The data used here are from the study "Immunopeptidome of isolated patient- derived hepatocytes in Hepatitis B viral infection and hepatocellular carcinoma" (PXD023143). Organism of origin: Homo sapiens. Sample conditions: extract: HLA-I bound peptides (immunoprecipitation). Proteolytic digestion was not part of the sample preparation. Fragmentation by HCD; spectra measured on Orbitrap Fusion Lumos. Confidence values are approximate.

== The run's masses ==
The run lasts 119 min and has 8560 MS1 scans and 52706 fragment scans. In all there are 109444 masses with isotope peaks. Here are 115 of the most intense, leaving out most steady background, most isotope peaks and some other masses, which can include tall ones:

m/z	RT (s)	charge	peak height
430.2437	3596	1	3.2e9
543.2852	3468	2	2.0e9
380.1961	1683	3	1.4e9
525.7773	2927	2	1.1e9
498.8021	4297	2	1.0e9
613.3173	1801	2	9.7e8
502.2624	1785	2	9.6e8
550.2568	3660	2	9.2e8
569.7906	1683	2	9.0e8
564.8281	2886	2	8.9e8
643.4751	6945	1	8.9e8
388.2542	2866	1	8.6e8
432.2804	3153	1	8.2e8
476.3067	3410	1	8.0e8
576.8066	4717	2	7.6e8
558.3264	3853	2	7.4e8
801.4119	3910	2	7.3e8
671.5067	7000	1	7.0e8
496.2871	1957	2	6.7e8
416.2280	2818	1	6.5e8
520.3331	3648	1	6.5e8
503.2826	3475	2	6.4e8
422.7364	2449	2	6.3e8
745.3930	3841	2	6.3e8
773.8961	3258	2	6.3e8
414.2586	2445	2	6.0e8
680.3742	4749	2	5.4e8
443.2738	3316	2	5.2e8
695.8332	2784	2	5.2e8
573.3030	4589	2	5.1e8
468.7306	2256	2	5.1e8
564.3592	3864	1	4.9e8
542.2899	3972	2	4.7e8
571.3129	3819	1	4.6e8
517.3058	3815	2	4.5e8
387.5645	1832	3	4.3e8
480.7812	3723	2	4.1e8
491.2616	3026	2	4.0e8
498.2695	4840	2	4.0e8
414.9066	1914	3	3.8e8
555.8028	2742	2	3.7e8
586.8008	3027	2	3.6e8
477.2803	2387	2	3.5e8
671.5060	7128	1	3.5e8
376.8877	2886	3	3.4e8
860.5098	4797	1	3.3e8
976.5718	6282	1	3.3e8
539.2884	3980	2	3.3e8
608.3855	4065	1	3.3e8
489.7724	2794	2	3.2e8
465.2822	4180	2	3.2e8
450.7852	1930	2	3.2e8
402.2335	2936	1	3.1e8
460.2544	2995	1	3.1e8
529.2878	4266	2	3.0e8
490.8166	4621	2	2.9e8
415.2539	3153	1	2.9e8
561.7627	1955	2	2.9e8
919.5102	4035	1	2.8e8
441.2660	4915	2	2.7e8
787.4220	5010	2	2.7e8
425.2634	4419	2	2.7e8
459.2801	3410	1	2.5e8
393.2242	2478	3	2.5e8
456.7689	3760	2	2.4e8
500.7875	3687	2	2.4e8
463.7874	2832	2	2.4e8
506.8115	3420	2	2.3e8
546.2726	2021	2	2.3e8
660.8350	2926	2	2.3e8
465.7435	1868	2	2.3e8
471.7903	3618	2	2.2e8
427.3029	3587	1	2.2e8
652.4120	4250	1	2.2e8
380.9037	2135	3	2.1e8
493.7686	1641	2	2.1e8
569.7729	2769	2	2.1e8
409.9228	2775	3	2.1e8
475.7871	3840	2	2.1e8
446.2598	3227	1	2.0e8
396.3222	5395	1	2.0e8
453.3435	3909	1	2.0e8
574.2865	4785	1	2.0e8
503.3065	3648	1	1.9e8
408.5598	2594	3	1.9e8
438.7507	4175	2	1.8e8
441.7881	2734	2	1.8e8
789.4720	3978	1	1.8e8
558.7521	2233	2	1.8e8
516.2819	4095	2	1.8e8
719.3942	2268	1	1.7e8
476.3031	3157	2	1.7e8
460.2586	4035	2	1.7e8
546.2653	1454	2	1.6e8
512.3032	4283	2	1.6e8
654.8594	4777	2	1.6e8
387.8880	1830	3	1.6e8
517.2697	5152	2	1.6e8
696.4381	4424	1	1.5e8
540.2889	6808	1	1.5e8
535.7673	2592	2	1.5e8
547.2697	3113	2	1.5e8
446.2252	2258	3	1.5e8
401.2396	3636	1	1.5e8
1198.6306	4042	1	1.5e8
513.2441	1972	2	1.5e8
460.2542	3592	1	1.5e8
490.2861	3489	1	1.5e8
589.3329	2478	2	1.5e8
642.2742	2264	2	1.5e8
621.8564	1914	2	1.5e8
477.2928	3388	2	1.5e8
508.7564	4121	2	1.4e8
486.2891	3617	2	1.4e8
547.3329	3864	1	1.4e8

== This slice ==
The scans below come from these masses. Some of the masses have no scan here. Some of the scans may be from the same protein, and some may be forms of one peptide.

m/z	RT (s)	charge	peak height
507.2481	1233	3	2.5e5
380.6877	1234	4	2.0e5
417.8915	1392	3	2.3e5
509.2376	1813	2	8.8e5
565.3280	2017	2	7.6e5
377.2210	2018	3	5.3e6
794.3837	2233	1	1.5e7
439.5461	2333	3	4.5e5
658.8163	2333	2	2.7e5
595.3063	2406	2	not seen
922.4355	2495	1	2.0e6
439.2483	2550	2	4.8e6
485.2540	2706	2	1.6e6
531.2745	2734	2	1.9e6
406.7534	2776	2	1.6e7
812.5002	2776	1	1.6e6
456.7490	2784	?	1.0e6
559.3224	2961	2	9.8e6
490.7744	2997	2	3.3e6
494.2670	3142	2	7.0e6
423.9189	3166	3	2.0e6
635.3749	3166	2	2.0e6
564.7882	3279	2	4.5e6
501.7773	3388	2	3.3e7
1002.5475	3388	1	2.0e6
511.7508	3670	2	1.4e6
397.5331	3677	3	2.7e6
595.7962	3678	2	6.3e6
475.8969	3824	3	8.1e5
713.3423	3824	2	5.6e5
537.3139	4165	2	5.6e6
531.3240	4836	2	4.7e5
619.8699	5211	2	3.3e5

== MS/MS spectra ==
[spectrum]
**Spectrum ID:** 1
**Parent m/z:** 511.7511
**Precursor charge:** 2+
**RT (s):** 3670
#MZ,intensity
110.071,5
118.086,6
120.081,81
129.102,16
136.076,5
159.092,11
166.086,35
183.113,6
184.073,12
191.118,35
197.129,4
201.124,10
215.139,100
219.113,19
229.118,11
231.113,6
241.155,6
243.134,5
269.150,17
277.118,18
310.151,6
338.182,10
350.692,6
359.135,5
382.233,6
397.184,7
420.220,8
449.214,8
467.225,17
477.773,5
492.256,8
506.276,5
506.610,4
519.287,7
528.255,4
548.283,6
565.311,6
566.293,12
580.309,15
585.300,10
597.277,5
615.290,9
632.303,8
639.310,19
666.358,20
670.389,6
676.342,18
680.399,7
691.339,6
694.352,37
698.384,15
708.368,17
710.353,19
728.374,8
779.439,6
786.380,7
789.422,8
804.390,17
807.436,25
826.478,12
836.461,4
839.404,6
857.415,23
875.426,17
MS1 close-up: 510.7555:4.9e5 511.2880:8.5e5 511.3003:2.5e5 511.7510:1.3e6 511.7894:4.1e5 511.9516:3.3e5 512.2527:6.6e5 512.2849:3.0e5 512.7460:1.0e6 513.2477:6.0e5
Fragment assignments:
mz,ion
120.081,immonium F
191.118,a2+
166.086,y1+
857.415,b8+
219.113,b2+
277.118,y2-H2O+
875.426,y8+
467.225,int(HSLE)
804.390,y7+
338.182,int(HSL)
615.290,b6+
728.374,b7+
632.303,y5+
397.184,int(ATHS)
786.380,y7-H2O+
839.404,b8-H2O+
310.151,int(ATH)
597.277,b6-H2O+
110.071,immonium H
528.255,b5+
Peptide matches:
#1 FAATHSLEF, probability 0.99
Protein: Alpha-mannosidase 2x (MAN2A2, P49641)

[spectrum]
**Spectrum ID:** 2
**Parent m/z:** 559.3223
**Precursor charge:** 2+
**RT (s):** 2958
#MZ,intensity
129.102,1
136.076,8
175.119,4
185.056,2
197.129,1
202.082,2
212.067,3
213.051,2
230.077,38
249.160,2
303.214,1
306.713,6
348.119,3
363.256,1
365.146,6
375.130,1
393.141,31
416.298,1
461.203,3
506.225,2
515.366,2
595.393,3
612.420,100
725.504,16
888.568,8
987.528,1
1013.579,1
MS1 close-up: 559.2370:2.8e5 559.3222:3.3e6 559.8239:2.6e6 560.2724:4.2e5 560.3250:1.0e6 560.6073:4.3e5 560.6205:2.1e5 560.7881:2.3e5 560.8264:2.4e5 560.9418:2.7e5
Fragment assignments:
mz,ion
612.420,y5+
230.077,b2+
393.141,b3+
725.504,y6+
136.076,immonium Y
888.568,y7+
306.713,y5++
365.146,a3+
175.119,y1+
212.067,b2-H2O+
595.393,y5-NH3+
213.051,b2-NH3+
202.082,a2+
515.366,y4+
506.225,b4+
416.298,y3+
375.130,b3-H2O+
303.214,y2+
363.256,y6++
197.129,int(PV)
Peptide matches:
#1 DNYIPVIKR, probability 0.99
Protein: Rho-related BTB domain-containing protein 3 (RHOBTB3, O94955)

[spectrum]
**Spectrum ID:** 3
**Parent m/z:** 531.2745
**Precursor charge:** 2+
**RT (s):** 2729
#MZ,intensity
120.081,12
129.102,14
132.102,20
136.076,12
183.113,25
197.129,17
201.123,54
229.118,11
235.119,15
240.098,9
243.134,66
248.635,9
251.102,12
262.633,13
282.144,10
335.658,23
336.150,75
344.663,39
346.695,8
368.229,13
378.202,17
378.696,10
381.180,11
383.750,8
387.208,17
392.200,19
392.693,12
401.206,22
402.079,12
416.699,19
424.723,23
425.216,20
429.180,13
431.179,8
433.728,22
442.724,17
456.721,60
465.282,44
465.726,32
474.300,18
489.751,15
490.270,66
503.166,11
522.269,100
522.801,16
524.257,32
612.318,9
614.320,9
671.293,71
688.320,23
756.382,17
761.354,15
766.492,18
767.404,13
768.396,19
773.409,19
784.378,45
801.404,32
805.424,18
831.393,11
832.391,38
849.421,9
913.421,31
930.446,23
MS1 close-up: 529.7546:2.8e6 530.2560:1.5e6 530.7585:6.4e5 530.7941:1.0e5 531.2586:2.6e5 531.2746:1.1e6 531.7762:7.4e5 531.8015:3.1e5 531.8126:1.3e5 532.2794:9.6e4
Fragment assignments:
mz,ion
522.269,precursor-H2O++
336.150,b5-NH3++
671.293,b5-NH3+
243.134,y2-H2O+
456.721,b7-H2O++
784.378,b6-NH3+
344.663,b5++
801.404,b6+
524.257,b4-NH3+
465.726,b7++
913.421,b7-NH3+
930.446,b7+
335.658,b5-H2O++
688.320,b5+
401.206,b6++
132.102,y1+
773.409,a6+
392.200,b6-H2O++
805.424,y6+
262.633,b4-NH3++
392.693,b6-NH3++
240.098,b2-NH3+
Peptide matches:
#1 QQRQM[Oxidation]LEI, probability 0.99
Protein: 52 kDa repressor of the inhibitor of the protein kinase (THAP12, O43422)

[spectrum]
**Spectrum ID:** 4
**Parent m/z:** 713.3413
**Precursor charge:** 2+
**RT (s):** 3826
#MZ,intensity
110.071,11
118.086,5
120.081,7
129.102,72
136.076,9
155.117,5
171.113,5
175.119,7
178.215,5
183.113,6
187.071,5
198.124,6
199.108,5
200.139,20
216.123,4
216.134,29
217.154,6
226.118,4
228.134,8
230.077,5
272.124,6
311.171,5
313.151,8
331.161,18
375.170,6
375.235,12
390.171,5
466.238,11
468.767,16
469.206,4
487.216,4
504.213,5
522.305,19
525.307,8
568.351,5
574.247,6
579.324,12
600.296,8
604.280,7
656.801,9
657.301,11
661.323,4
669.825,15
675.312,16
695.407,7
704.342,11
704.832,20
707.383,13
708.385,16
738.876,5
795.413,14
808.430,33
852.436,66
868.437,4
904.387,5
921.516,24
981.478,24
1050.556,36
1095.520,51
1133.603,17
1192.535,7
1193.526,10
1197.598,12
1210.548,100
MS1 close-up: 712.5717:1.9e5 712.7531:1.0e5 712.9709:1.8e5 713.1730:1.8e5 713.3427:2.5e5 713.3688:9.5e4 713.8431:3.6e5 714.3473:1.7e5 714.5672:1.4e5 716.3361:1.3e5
Fragment assignments:
mz,ion
1210.548,y10+
852.436,y7+
1095.520,y9+
216.134,b2+
981.478,y8+
704.832,precursor-NH3++
522.305,y4+
331.161,b3+
708.385,y5+
669.825,y11++
795.413,y6+
375.235,y3+
704.342,precursor-H2O++
1193.526,y10-NH3+
313.151,b3-H2O+
120.081,immonium F
604.280,b10++
1192.535,y10-H2O+
198.124,b2-H2O+
574.247,b5+
199.108,b2-NH3+
904.387,b8+
230.077,int(DN)
187.071,int(EG)
487.216,int(KDNE)
Peptide matches:
#1 SKDNEGSWFRSL, probability 0.99
Protein: Protein NipSnap homolog 1 (NIPSNAP1, Q9BPW8)
Likely interfering peptide: NLM[Oxidation]ELTQIYQR, 2+, precursor 712.86. Ions: y1+ 175.119, b2+ 228.134, b3+ 375.170, y3+ 466.238, b4+ 504.213, y4+ 579.324, y5+ 707.383, y6+ 808.430, y7+ 921.516, y8+ 1050.556, y9+ 1197.598

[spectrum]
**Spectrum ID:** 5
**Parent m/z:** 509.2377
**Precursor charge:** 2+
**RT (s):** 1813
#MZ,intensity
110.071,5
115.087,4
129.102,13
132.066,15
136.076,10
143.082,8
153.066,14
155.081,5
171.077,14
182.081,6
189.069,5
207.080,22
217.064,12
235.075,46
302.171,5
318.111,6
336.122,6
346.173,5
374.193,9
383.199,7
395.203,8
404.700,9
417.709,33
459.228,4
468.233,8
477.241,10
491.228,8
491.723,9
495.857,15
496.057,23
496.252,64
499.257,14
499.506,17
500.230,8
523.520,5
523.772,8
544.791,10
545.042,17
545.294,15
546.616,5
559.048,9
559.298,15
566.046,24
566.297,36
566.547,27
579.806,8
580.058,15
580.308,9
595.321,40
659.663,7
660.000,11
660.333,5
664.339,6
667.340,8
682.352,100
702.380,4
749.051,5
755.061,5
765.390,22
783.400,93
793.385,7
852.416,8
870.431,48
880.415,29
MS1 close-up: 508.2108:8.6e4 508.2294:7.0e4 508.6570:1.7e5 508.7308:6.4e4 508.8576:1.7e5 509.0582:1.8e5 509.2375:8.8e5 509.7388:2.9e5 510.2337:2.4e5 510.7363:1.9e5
Fragment assignments:
mz,ion
682.352,y6+
783.400,y7+
496.252,y4+
870.431,y8+
235.075,b2+
595.321,y5+
207.080,a2+
765.390,y7-H2O+
171.077,b2-CH4SO+
217.064,b2-H2O+
136.076,immonium Y
477.241,precursor-CH4SO++
852.416,y8-H2O+
395.203,y3+
500.230,precursor-H2O++
383.199,y7-H2O++
182.081,y1+
336.122,b3+
664.339,y6-H2O+
318.111,b3-H2O+
Peptide matches:
#1 M[Oxidation]STSVTRGY, probability 0.99
Protein: AP-1 complex subunit gamma-1 (AP1G1, O43747)

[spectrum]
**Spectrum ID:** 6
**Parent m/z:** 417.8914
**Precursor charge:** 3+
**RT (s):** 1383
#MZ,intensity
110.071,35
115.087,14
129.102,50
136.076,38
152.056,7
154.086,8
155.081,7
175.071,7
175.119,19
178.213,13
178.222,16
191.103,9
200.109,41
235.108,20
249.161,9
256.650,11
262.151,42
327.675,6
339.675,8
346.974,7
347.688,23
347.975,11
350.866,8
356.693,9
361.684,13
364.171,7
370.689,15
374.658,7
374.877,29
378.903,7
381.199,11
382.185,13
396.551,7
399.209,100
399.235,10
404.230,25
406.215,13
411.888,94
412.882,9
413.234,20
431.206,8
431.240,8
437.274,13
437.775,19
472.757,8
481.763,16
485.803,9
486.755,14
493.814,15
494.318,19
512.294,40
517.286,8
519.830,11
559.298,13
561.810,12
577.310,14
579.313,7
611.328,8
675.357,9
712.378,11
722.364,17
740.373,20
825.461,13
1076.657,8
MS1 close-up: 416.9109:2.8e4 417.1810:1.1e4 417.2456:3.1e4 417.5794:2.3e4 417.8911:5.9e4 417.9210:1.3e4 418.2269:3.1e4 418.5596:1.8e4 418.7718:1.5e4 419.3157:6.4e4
Fragment assignments:
mz,ion
399.209,y3+
411.888,precursor-H2O+++
262.151,y2+
200.109,y3++
512.294,y4+
136.076,immonium Y
110.071,immonium H
374.877,y8+++
740.373,b5+
175.119,y1+
722.364,b5-H2O+
370.689,b5++
577.310,b4+
486.755,b7-H2O++
382.185,y3-NH3+
559.298,b4-H2O+
361.684,b5-H2O++
561.810,y8++
381.199,y3-H2O+
256.650,y4++
712.378,a5+
191.103,y3-H2O++
675.357,y5+
431.206,b3-H2O+
611.328,int(YRKY)
Peptide matches:
#1 EYRKYIHSR, probability 0.99
Protein: Rho-related BTB domain-containing protein 3 (RHOBTB3, O94955)

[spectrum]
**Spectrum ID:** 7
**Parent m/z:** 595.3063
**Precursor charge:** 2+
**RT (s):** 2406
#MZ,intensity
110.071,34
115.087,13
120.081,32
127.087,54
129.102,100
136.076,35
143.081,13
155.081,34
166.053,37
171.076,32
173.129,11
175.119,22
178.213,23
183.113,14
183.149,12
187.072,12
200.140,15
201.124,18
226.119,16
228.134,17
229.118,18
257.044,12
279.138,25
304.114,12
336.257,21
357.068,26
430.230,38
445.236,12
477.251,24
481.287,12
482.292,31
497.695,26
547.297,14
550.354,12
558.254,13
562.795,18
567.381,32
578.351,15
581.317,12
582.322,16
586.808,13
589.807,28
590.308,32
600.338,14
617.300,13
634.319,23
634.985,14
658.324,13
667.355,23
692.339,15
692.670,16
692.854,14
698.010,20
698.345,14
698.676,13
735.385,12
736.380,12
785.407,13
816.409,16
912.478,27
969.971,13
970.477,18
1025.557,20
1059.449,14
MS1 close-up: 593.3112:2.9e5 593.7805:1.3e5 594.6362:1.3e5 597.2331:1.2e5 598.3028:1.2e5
Fragment assignments: -
Peptide matches: unassigned

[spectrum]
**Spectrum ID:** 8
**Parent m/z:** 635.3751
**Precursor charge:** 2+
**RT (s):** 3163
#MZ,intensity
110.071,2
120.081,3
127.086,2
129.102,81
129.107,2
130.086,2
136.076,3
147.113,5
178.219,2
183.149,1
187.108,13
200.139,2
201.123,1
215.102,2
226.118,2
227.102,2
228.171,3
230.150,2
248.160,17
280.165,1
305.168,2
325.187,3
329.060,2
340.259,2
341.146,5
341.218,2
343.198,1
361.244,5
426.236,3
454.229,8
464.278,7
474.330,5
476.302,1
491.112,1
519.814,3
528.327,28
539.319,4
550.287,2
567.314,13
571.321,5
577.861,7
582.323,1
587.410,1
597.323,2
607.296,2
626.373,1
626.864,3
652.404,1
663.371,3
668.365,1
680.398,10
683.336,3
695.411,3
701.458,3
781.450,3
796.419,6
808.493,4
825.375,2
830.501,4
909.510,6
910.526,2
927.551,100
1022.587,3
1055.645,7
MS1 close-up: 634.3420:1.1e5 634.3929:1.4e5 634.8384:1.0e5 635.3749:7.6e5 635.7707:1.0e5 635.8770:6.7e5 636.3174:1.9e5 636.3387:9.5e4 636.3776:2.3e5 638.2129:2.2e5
Fragment assignments:
mz,ion
927.551,y8+
129.102,y1-H2O+
528.327,y9++
248.160,y2+
187.108,a2+
567.314,int(PENIL)
680.398,int(PENILI)
454.229,int(PENI)
577.861,y10++
464.278,y8++
1055.645,y9+
796.419,b7+
909.510,b8+
361.244,y3+
147.113,y1+
474.330,y4+
341.146,int(PEN)
830.501,y7+
683.336,b6+
1022.587,b9+
701.458,y6+
228.171,int(VK)
519.814,y9-NH3++
626.864,precursor-NH3++
325.187,b3-H2O+
230.150,y2-H2O+
910.526,y8-NH3+
215.102,b2+
130.086,y1-NH3+
341.218,int(NIL)
227.102,int(PE)
340.259,int(ILI)
343.198,b3+
587.410,y5+
626.373,precursor-H2O++
Peptide matches:
#1 DVKPENILITK, probability 0.99
Protein: Cyclin-dependent kinase-like 1 (CDKL1, Q00532)

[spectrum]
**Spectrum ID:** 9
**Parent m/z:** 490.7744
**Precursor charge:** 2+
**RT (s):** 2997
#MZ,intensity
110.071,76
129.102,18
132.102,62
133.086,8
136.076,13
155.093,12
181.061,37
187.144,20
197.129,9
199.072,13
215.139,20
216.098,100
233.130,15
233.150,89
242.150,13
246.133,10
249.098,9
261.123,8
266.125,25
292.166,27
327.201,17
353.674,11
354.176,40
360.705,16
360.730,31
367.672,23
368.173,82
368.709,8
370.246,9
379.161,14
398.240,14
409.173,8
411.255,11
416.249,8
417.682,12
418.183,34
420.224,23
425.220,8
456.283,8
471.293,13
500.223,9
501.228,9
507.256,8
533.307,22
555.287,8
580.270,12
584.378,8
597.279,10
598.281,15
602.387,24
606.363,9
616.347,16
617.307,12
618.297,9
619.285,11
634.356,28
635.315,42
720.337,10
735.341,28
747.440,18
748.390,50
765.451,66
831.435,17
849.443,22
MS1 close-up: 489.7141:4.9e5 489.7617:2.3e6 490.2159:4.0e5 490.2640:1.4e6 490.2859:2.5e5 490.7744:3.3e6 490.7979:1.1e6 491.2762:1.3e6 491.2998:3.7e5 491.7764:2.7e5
Fragment assignments:
mz,ion
216.098,b2+
233.150,y2+
765.451,y6+
132.102,y1+
635.315,b5+
292.166,int(YK)
602.387,y5+
420.224,int(QYK)
533.307,int(YKQL)
849.443,b7+
215.139,y2-H2O+
747.440,y6-H2O+
831.435,b7-H2O+
379.161,b3+
242.150,int(QL)
136.076,immonium Y
471.293,int(KQLT)
199.072,b2-NH3+
617.307,b5-H2O+
370.246,int(KQL)
456.283,y4-H2O+
507.256,b4+
584.378,y5-H2O+
Peptide matches:
#1 SQYKQLTI, probability 0.99
Protein: Vacuolar protein sorting-associated protein 16 homolog (VPS16, Q9H269)

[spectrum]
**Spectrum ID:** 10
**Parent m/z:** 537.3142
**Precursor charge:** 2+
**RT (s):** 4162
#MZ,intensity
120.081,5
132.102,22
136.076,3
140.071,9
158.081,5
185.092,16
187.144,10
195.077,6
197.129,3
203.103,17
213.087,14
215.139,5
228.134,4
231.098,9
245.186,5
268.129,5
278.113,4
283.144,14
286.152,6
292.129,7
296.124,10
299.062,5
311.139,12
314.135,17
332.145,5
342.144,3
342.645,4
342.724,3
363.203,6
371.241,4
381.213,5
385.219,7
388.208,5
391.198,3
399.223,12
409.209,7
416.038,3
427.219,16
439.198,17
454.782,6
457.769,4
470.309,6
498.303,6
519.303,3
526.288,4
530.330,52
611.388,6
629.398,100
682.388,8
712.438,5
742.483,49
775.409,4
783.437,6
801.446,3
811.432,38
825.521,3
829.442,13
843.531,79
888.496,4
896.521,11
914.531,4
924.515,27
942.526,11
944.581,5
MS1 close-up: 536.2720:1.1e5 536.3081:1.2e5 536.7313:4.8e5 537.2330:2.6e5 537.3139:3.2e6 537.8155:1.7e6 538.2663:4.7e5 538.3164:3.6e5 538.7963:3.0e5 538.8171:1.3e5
Fragment assignments:
mz,ion
629.398,y5+
843.531,y7+
530.330,y4+
742.483,y6+
811.432,b7-H2O+
924.515,b8-H2O+
132.102,y1+
203.103,a2+
314.135,b3-H2O+
427.219,b4-H2O+
213.087,b2-H2O+
829.442,b7+
942.526,b8+
187.144,int(TL-CO)
231.098,b2+
682.388,b6-H2O+
385.219,int(VRE)
611.388,y5-H2O+
286.152,int(RE)
498.303,int(LVRE)
470.309,int(TLVR)
215.139,int(TL)
245.186,y2+
944.581,y8+
332.145,b3+
914.531,a8+
526.288,b5-H2O+
197.129,int(TL-H2O)
825.521,y7-H2O+
801.446,a7+
Peptide matches:
#1 ETTLVRELI, probability 0.99
Protein: Fatty acid-binding protein, heart (FABP3, P05413)

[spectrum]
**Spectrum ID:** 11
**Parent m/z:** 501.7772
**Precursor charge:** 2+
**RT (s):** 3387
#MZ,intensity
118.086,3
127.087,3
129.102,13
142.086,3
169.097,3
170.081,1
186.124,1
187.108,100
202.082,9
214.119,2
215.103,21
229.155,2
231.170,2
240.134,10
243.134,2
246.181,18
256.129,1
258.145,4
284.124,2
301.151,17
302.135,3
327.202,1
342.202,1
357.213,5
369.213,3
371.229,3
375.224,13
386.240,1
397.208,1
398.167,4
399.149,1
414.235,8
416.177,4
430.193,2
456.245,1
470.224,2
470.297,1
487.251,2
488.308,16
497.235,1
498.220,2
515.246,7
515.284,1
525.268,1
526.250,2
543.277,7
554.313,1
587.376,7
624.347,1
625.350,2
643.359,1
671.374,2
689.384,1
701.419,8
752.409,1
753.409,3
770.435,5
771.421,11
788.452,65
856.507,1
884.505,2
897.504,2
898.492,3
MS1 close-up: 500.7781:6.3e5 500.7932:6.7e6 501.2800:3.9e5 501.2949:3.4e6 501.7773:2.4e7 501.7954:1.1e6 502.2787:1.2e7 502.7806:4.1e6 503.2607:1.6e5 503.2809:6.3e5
Fragment assignments:
mz,ion
187.108,a2+
788.452,y7+
215.103,b2+
246.181,y2+
301.151,int(VSN)
488.308,y4+
375.224,y3+
771.421,y7-NH3+
240.134,int(EK-H2O)
202.082,int(SN)
701.419,y6+
414.235,int(SNVI)
587.376,y5+
515.246,b5+
357.213,y3-H2O+
770.435,y7-H2O+
258.145,int(EK)
398.167,b4-H2O+
416.177,b4+
118.086,y1+
371.229,int(IEK)
302.135,b3+
284.124,b3-H2O+
498.220,b5-NH3+
229.155,y2-NH3+
243.134,int(IE)
214.119,int(NV)
487.251,a5+
399.149,b4-NH3+
470.297,y4-H2O+
497.235,b5-H2O+
327.202,int(NVI)
456.245,int(NVIE)
186.124,int(NV-CO)
342.202,int(VIE)
Peptide matches:
#1 DVSNVIEKV, probability 0.99
Protein: Rho-related BTB domain-containing protein 3 (RHOBTB3, O94955)

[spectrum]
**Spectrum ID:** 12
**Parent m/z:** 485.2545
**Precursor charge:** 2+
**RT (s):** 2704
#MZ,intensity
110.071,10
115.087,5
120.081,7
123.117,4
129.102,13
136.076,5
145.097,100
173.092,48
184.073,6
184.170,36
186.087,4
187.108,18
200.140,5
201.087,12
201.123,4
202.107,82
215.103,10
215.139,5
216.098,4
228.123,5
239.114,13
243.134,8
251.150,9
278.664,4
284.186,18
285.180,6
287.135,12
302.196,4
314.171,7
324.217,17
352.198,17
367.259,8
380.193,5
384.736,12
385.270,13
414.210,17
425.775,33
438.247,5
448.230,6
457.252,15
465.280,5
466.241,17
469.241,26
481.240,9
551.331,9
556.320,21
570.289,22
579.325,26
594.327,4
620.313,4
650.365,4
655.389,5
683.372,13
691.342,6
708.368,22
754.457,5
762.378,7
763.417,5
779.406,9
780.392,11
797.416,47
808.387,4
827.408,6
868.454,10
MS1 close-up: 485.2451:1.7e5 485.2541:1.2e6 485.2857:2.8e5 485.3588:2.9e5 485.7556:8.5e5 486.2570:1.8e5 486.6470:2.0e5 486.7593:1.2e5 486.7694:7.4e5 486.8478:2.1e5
Fragment assignments:
mz,ion
145.097,a2+
173.092,b2+
797.416,y7+
469.241,y4+
570.289,y5+
466.241,int(NLTH)
352.198,int(LTH)
683.372,y6+
287.135,b3+
201.087,y2-H2O+
780.392,y7-NH3+
110.071,immonium H
868.454,y8+
779.406,y7-H2O+
481.240,int(THLE)
314.171,y3-H2O+
465.280,int(LTHL)
380.193,int(HLE)
620.313,b6-H2O+
Peptide matches:
#1 TANLTHLEA, probability 0.99
Protein: Dysbindin (DTNBP1, Q96EV8)

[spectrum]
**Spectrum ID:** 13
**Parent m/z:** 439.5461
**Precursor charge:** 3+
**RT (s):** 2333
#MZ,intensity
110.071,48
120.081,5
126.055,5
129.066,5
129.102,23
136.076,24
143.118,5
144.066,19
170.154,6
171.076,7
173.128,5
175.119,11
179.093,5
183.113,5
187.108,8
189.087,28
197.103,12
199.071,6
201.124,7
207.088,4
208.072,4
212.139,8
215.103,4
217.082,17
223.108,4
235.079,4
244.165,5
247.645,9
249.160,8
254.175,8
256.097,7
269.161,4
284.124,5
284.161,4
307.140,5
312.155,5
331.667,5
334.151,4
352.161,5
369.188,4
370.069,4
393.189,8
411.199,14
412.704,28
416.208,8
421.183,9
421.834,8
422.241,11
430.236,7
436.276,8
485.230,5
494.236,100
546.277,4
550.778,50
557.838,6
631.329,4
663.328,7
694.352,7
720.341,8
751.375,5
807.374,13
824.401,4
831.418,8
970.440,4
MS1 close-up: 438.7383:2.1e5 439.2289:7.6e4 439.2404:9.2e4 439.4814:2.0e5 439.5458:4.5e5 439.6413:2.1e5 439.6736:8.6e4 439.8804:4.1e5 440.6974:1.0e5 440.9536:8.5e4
Fragment assignments:
mz,ion
494.236,y8++
550.778,y9++
189.087,a2+
412.704,y7++
136.076,immonium Y
217.082,b2+
807.374,y7-NH3+
175.119,y1+
247.645,y3++
720.341,y6-NH3+
663.328,y5-NH3+
199.071,b2-H2O+
129.066,int(GA)
485.230,y8-H2O++
312.155,b3-H2O+
824.401,y7+
369.188,y6++
970.440,y8-NH3+
Peptide matches:
#1 DTIYSGADRYR, probability 0.99
Protein: B9 domain-containing protein 2 (B9D2, Q9BPU9)

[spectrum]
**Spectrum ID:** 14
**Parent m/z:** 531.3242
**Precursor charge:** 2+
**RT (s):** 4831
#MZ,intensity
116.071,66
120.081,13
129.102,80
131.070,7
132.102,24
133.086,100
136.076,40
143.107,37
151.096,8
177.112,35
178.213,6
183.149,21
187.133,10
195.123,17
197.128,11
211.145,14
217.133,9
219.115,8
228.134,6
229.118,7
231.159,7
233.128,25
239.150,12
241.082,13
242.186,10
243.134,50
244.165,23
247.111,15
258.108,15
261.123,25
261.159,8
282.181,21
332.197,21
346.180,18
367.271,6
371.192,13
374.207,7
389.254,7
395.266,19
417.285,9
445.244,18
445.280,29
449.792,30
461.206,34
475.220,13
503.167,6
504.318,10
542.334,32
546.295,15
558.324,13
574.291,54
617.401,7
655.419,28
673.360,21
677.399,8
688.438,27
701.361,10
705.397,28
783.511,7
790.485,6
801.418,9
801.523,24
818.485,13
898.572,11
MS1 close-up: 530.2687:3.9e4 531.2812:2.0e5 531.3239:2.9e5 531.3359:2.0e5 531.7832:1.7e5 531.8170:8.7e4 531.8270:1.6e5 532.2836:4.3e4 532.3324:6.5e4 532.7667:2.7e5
Fragment assignments:
mz,ion
116.071,y1+
136.076,immonium Y
542.334,int(PIAIF)
449.792,y8++
445.280,int(IAIF)
705.397,b6+
655.419,int(PIAIFI)
688.438,y6+
261.123,b2+
233.128,a2+
801.523,y7+
244.165,y2+
282.181,int(PIA)
332.197,int(AIF)
395.266,int(PIAI)
445.244,b4+
818.485,b7+
558.324,b5+
120.081,immonium F
898.572,y8+
504.318,y4+
677.399,a6+
617.401,y5+
374.207,b3+
389.254,int(FIK)
790.485,a7+
Peptide matches:
#1 YPIAIFIKP, probability 0.99
Protein: Disks large homolog 3 (DLG3, Q92796) (or a close relative)

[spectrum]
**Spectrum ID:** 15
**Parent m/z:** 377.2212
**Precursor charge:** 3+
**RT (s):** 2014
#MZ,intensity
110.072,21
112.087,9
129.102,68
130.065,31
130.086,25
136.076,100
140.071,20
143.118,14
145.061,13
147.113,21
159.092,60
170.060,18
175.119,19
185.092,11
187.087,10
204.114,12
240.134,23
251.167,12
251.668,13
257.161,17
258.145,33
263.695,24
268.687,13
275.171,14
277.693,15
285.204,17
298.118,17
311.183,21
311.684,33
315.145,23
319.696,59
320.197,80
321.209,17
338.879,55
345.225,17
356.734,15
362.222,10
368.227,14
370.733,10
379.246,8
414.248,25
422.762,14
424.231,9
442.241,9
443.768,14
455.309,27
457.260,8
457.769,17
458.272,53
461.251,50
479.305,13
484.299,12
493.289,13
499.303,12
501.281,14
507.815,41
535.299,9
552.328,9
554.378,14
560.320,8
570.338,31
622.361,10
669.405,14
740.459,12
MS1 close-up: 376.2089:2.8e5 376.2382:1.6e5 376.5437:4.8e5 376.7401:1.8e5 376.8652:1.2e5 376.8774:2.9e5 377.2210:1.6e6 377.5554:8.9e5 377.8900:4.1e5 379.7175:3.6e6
Fragment assignments:
mz,ion
129.102,y1-H2O+
159.092,immonium W
338.879,y8+++
461.251,y3+
507.815,y8++
258.145,a3+
570.338,b5+
455.309,int(GIRK)
130.086,y1-NH3+
414.248,y6-NH3++
147.113,y1+
257.161,y2-H2O+
669.405,b6+
275.171,y2+
422.762,y6++
145.061,a2+
479.305,y7++
499.303,y8-NH3++
424.231,b4-H2O+
442.241,b4+
552.328,b5-H2O+
112.087,immonium R-NH3
560.320,y4+
Peptide matches:
#1 DGIRKVWQK, probability 0.99
Protein: Arf-GAP with SH3 domain, ANK repeat and PH domain-containing protein 2 (ASAP2, O43150)

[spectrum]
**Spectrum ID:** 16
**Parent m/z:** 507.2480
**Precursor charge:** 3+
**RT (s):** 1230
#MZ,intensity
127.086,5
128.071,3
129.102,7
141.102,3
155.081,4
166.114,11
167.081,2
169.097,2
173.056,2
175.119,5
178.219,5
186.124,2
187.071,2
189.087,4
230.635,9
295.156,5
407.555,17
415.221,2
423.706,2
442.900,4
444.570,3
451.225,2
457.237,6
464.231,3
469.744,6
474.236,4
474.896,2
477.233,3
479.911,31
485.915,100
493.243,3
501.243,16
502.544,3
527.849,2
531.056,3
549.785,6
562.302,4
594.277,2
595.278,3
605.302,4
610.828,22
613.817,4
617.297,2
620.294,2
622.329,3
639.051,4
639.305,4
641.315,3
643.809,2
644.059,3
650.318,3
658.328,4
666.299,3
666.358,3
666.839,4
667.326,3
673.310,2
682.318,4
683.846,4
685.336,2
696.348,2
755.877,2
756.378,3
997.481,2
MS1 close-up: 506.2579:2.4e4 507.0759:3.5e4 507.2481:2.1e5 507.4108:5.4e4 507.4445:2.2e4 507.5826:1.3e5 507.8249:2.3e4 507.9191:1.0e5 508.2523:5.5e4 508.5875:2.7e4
Fragment assignments:
mz,ion
485.915,precursor-CH4SO+++
501.243,precursor-H2O+++
166.114,y2++
230.635,y3++
549.785,y8-NH3++
175.119,y1+
295.156,y4++
613.817,y9-NH3++
464.231,y10+++
493.243,y7-NH3++
622.329,y9++
423.706,y6++
415.221,y9+++
673.310,b10++
Peptide matches:
#1 EM[Oxidation]QLRQEEERR, probability 0.95
Protein: Splicing factor, proline- and glutamine-rich (SFPQ, P23246)

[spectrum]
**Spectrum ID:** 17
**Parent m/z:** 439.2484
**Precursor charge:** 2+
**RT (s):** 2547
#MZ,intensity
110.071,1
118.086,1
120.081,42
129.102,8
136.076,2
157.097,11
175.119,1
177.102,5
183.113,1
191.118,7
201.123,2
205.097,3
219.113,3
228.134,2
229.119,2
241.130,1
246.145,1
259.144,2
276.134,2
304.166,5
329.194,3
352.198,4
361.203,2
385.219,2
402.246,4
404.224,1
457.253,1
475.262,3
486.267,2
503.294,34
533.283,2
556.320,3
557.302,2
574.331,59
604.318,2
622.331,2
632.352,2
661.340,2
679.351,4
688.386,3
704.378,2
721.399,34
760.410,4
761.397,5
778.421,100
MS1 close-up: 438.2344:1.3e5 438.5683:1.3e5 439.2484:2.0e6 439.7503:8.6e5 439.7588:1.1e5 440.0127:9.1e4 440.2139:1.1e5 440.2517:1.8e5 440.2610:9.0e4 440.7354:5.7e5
Fragment assignments:
mz,ion
778.421,y7+
574.331,y5+
120.081,immonium F
721.399,y6+
503.294,y4+
157.097,b2+
129.102,a2+
191.118,int(FA-CO)
177.102,int(GF-CO)
304.166,b3+
761.397,y7-NH3+
402.246,y3+
352.198,y6-H2O++
760.410,b7+
219.113,int(FA)
556.320,y5-H2O+
205.097,int(GF)
329.194,int(ATR)
486.267,y4-NH3+
361.203,y6++
228.134,y2-H2O+
385.219,y3-NH3+
704.378,y6-NH3+
557.302,y5-NH3+
632.352,b6+
229.119,y2-NH3+
276.134,int(GFA)
118.086,y1+
246.145,y2+
457.253,int(ATRQ)
Peptide matches:
#1 VGFATRQV, probability 0.99
Protein: Fatty acid-binding protein, heart (FABP3, P05413) (or a close relative)

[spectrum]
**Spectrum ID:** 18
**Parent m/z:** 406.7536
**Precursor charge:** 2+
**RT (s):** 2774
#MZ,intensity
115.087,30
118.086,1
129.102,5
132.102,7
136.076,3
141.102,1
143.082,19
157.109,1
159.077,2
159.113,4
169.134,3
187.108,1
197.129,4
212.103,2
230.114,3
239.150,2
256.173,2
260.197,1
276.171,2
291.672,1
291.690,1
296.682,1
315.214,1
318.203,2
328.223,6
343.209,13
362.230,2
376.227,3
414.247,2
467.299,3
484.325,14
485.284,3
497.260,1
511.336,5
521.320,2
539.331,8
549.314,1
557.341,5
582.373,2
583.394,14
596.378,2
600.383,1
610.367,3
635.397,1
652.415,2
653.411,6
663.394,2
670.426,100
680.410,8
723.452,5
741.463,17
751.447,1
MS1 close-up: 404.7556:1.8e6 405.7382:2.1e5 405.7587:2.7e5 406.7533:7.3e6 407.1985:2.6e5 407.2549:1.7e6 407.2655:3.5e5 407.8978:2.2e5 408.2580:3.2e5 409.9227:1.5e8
Fragment assignments:
mz,ion
670.426,y6+
115.087,a2+
143.082,b2+
741.463,y7+
583.394,y5+
484.325,y4+
343.209,int(SVR)
132.102,y1+
328.223,y3+
723.452,y7-H2O+
159.113,int(SV-CO)
197.129,int(PV)
169.134,int(PV-CO)
485.284,b5+
467.299,y4-NH3+
230.114,b3+
362.230,y7-H2O++
652.415,y6-H2O+
159.077,int(AS)
414.247,int(ASVR)
212.103,b3-H2O+
663.394,b7-H2O+
187.108,int(SV)
291.672,b6++
Peptide matches:
#1 AASVRPVL, probability 0.99
Protein: Vacuolar protein sorting-associated protein 16 homolog (VPS16, Q9H269)

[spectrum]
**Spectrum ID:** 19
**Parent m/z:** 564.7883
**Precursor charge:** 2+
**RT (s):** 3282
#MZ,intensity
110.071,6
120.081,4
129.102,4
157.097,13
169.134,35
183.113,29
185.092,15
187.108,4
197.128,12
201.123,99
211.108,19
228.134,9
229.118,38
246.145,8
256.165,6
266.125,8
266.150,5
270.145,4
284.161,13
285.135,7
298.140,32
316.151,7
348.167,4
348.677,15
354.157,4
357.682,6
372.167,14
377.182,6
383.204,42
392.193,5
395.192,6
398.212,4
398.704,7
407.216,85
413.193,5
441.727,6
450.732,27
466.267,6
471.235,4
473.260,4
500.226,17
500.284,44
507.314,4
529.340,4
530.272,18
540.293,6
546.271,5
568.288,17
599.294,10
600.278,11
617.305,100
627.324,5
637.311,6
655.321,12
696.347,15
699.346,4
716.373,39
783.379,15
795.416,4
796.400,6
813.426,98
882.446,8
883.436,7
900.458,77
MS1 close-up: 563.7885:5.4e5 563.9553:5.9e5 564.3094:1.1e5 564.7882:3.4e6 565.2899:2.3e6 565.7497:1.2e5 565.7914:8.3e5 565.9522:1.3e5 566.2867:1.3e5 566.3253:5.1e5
Fragment assignments:
mz,ion
617.305,y5+
201.123,a2+
813.426,y7+
407.216,y7++
900.458,y8+
383.204,y3+
716.373,y6+
229.118,b2+
169.134,int(PV-CO)
298.140,b3-H2O+
450.732,y8++
211.108,b2-H2O+
530.272,y4+
568.288,int(PVSFH)
500.226,int(SFHQ)
696.347,int(PVSFHQ)
185.092,int(SP)
372.167,int(SFH)
284.161,int(VSP)
157.097,int(SP-CO)
197.128,int(PV)
600.278,y5-NH3+
228.134,y2-H2O+
266.125,int(HQ)
882.446,y8-H2O+
246.145,y2+
398.704,y7-NH3++
285.135,int(FH)
883.436,b8+
316.151,b3+
395.192,b4-H2O+
110.071,immonium H
441.727,y8-H2O++
796.400,y7-NH3+
413.193,int(FHQ)
266.150,int(VSP-H2O)
120.081,immonium F
187.108,int(VS)
354.157,int(SFH-H2O)
699.346,y6-NH3+
795.416,y7-H2O+
471.235,int(VSFH)
398.212,y7-H2O++
Peptide matches:
#1 EVSPVSFHQV, probability 0.99
Protein: Prolyl 3-hydroxylase OGFOD1 (OGFOD1, Q8N543)

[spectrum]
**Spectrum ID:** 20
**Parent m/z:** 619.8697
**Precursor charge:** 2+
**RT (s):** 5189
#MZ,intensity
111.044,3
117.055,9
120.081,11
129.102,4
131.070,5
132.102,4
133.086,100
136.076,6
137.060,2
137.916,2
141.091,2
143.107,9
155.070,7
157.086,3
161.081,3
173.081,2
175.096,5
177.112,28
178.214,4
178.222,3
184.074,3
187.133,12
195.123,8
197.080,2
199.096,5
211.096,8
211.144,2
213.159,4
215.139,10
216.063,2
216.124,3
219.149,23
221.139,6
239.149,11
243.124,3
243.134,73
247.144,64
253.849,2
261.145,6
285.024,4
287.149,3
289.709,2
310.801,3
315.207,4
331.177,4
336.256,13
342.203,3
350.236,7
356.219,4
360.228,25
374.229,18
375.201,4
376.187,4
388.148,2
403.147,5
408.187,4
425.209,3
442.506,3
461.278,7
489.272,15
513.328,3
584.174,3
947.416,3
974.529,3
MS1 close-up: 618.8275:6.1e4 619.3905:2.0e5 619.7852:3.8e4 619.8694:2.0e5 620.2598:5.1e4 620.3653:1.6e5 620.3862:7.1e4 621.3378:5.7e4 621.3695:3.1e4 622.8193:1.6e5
Fragment assignments: -
Peptide matches: unknown

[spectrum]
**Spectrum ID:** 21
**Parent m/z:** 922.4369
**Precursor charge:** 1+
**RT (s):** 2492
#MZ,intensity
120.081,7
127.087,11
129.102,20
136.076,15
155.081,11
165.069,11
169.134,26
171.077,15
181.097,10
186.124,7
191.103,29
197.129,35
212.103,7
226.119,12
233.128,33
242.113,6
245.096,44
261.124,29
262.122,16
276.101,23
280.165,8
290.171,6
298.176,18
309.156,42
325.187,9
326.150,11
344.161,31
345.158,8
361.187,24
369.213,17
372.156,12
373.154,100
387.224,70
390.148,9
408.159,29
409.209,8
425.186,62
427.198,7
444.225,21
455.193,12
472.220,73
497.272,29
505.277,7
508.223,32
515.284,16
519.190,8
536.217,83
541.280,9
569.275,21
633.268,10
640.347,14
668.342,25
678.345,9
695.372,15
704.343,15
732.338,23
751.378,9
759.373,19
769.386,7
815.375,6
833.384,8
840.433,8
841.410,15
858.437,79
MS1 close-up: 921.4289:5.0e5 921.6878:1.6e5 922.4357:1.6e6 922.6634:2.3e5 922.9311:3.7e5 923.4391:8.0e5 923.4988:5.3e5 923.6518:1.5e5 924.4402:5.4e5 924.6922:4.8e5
Fragment assignments:
mz,ion
373.154,int(PM[Oxidation]Q)
536.217,b4+
858.437,precursor-CH4SO+
472.220,b4-CH4SO+
387.224,y4+
233.128,a2+
508.223,a4+
344.161,b3-CH4SO+
408.159,b3+
497.272,y5-H2O+
191.103,y2+
261.124,b2+
668.342,b6-CH4SO+
732.338,b6+
569.275,b5-CH4SO+
759.373,y7+
298.176,int(PVT)
369.213,y4-H2O+
515.284,y5+
136.076,immonium Y
704.343,a6+
695.372,y7-CH4SO+
633.268,b5+
325.187,int(QPV)
519.190,b4-NH3+
833.384,b7+
280.165,int(PVT-H2O)
769.386,b7-CH4SO+
290.171,y3+
815.375,b7-H2O+
Peptide matches:
#1 YPM[Oxidation]QPVTA, probability 0.99
Protein: RNA-binding protein EWS (EWSR1, Q01844)

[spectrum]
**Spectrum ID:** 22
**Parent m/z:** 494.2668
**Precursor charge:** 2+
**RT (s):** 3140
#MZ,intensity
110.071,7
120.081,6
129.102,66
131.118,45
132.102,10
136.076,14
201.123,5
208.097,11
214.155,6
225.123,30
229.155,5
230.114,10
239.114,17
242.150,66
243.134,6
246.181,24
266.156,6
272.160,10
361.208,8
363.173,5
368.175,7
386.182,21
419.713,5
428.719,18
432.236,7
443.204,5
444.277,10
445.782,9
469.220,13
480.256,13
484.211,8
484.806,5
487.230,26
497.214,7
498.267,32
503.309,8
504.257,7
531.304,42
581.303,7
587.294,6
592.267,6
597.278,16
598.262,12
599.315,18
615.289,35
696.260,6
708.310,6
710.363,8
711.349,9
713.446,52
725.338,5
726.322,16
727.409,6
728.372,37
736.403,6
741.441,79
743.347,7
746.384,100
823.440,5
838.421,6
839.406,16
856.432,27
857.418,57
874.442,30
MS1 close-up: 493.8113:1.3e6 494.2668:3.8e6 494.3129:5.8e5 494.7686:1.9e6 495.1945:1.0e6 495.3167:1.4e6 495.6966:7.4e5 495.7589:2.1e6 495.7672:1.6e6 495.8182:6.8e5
Fragment assignments:
mz,ion
746.384,y6+
242.150,b2+
857.418,y7-NH3+
728.372,b6+
498.267,y4+
225.123,b2-NH3+
874.442,y7+
856.432,b7+
487.230,int(FTHT)
386.182,int(FTH)
428.719,b7++
599.315,y5+
239.114,int(TH)
839.406,b7-NH3+
480.256,y4-H2O+
230.114,int(TQ)
132.102,y1+
711.349,b6-NH3+
710.363,b6-H2O+
361.208,y3+
110.071,immonium H
581.303,y5-H2O+
214.155,a2+
838.421,b7-H2O+
120.081,immonium F
243.134,y2-NH3+
419.713,b7-H2O++
Peptide matches:
#1 IQFTHTQI, probability 0.99
Protein: RNA helicase aquarius (AQR, O60306)

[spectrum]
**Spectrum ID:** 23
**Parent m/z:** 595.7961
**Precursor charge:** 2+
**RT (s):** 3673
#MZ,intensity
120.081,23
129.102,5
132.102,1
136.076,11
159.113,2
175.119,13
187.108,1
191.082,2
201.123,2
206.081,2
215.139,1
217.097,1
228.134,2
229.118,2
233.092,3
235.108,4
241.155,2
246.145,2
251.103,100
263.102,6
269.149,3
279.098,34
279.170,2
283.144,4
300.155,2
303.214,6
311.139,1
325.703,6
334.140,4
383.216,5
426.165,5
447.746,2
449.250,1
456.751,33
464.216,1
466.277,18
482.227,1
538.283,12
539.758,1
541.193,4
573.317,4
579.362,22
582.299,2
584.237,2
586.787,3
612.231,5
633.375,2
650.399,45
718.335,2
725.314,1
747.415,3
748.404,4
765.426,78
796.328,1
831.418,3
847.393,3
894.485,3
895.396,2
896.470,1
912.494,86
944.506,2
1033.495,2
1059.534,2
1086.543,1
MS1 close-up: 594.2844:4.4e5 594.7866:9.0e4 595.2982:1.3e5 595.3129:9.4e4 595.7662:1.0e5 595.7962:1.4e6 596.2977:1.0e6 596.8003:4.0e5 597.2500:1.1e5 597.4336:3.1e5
Fragment assignments:
mz,ion
251.103,a2+
912.494,y7+
765.426,y6+
650.399,y5+
279.098,b2+
456.751,y7++
120.081,immonium F
579.362,y4+
466.277,y3+
175.119,y1+
538.283,y8++
136.076,immonium Y
325.703,y5++
263.102,int(FD)
303.214,y2+
383.216,y6++
426.165,b3+
612.231,b5+
541.193,b4+
235.108,int(FD-CO)
334.140,int(FDA)
748.404,y6-NH3+
283.144,int(YF-CO)
894.485,y7-H2O+
586.787,precursor-H2O++
747.415,y6-H2O+
447.746,y7-H2O++
300.155,int(DAL)
633.375,y5-NH3+
584.237,a5+
725.314,b6+
449.250,y3-NH3+
311.139,int(YF)
Peptide matches:
#1 DYFDALYKR, probability 0.99
Protein: Alpha-mannosidase 2x (MAN2A2, P49641)

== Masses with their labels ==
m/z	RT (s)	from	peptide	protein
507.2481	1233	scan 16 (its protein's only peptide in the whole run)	EM[Oxidation]QLRQEEERR	SFPQ (rests on one peptide)
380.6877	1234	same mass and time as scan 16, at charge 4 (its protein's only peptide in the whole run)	EM[Oxidation]QLRQEEERR	SFPQ (rests on one peptide)
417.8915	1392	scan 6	EYRKYIHSR	RHOBTB3
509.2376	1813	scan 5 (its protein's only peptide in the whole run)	M[Oxidation]STSVTRGY	AP1G1 (rests on one peptide)
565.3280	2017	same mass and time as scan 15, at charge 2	DGIRKVWQK	ASAP2
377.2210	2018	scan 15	DGIRKVWQK	ASAP2
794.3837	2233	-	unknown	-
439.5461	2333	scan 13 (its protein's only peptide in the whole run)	DTIYSGADRYR	B9D2 (rests on one peptide)
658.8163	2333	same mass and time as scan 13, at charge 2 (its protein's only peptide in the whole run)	DTIYSGADRYR	B9D2 (rests on one peptide)
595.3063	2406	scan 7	unknown	-
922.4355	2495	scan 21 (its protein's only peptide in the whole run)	YPM[Oxidation]QPVTA	EWSR1 (rests on one peptide)
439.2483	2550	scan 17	VGFATRQV	FABP3 (or a close relative)
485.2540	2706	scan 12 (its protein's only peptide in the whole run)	TANLTHLEA	DTNBP1 (rests on one peptide)
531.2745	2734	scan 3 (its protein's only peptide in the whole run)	QQRQM[Oxidation]LEI	THAP12 (rests on one peptide)
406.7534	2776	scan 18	AASVRPVL	VPS16
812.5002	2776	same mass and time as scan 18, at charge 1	AASVRPVL	VPS16
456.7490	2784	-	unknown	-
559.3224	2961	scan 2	DNYIPVIKR	RHOBTB3
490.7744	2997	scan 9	SQYKQLTI	VPS16
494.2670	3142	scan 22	IQFTHTQI	AQR
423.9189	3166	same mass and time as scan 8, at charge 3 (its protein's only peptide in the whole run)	DVKPENILITK	CDKL1 (rests on one peptide)
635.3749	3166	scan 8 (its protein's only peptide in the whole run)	DVKPENILITK	CDKL1 (rests on one peptide)
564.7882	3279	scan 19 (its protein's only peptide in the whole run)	EVSPVSFHQV	OGFOD1 (rests on one peptide)
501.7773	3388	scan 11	DVSNVIEKV	RHOBTB3
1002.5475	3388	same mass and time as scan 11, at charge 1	DVSNVIEKV	RHOBTB3
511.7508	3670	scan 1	FAATHSLEF	MAN2A2
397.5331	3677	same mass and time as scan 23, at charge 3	DYFDALYKR	MAN2A2
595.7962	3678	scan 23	DYFDALYKR	MAN2A2
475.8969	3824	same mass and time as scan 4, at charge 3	SKDNEGSWFRSL	NIPSNAP1
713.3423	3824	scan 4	SKDNEGSWFRSL	NIPSNAP1
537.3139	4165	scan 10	ETTLVRELI	FABP3
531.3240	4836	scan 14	YPIAIFIKP	DLG3 (or a close relative)
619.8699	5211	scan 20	unknown	-

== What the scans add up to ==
- Scans 1 and 23: 2 peptides of Alpha-mannosidase 2x (MAN2A2, P49641). These scans cover residues 322-330 and 466-474 of its 1150 residues.
- Scans 2, 6 and 11: 3 peptides of Rho-related BTB domain-containing protein 3 (RHOBTB3, O94955). These scans cover residues 113-121, 370-378 and 596-604 of its 611 residues.
- Scans 9 and 18: 2 peptides of Vacuolar protein sorting-associated protein 16 homolog (VPS16, Q9H269). These scans cover residues 59-66 and 443-450 of its 839 residues.
- Scans 10 and 17: 2 peptides of Fatty acid-binding protein, heart (FABP3, P05413). These scans cover residues 26-33 and 102-110 of its 133 residues. 1 of the peptides could also come from a close relative.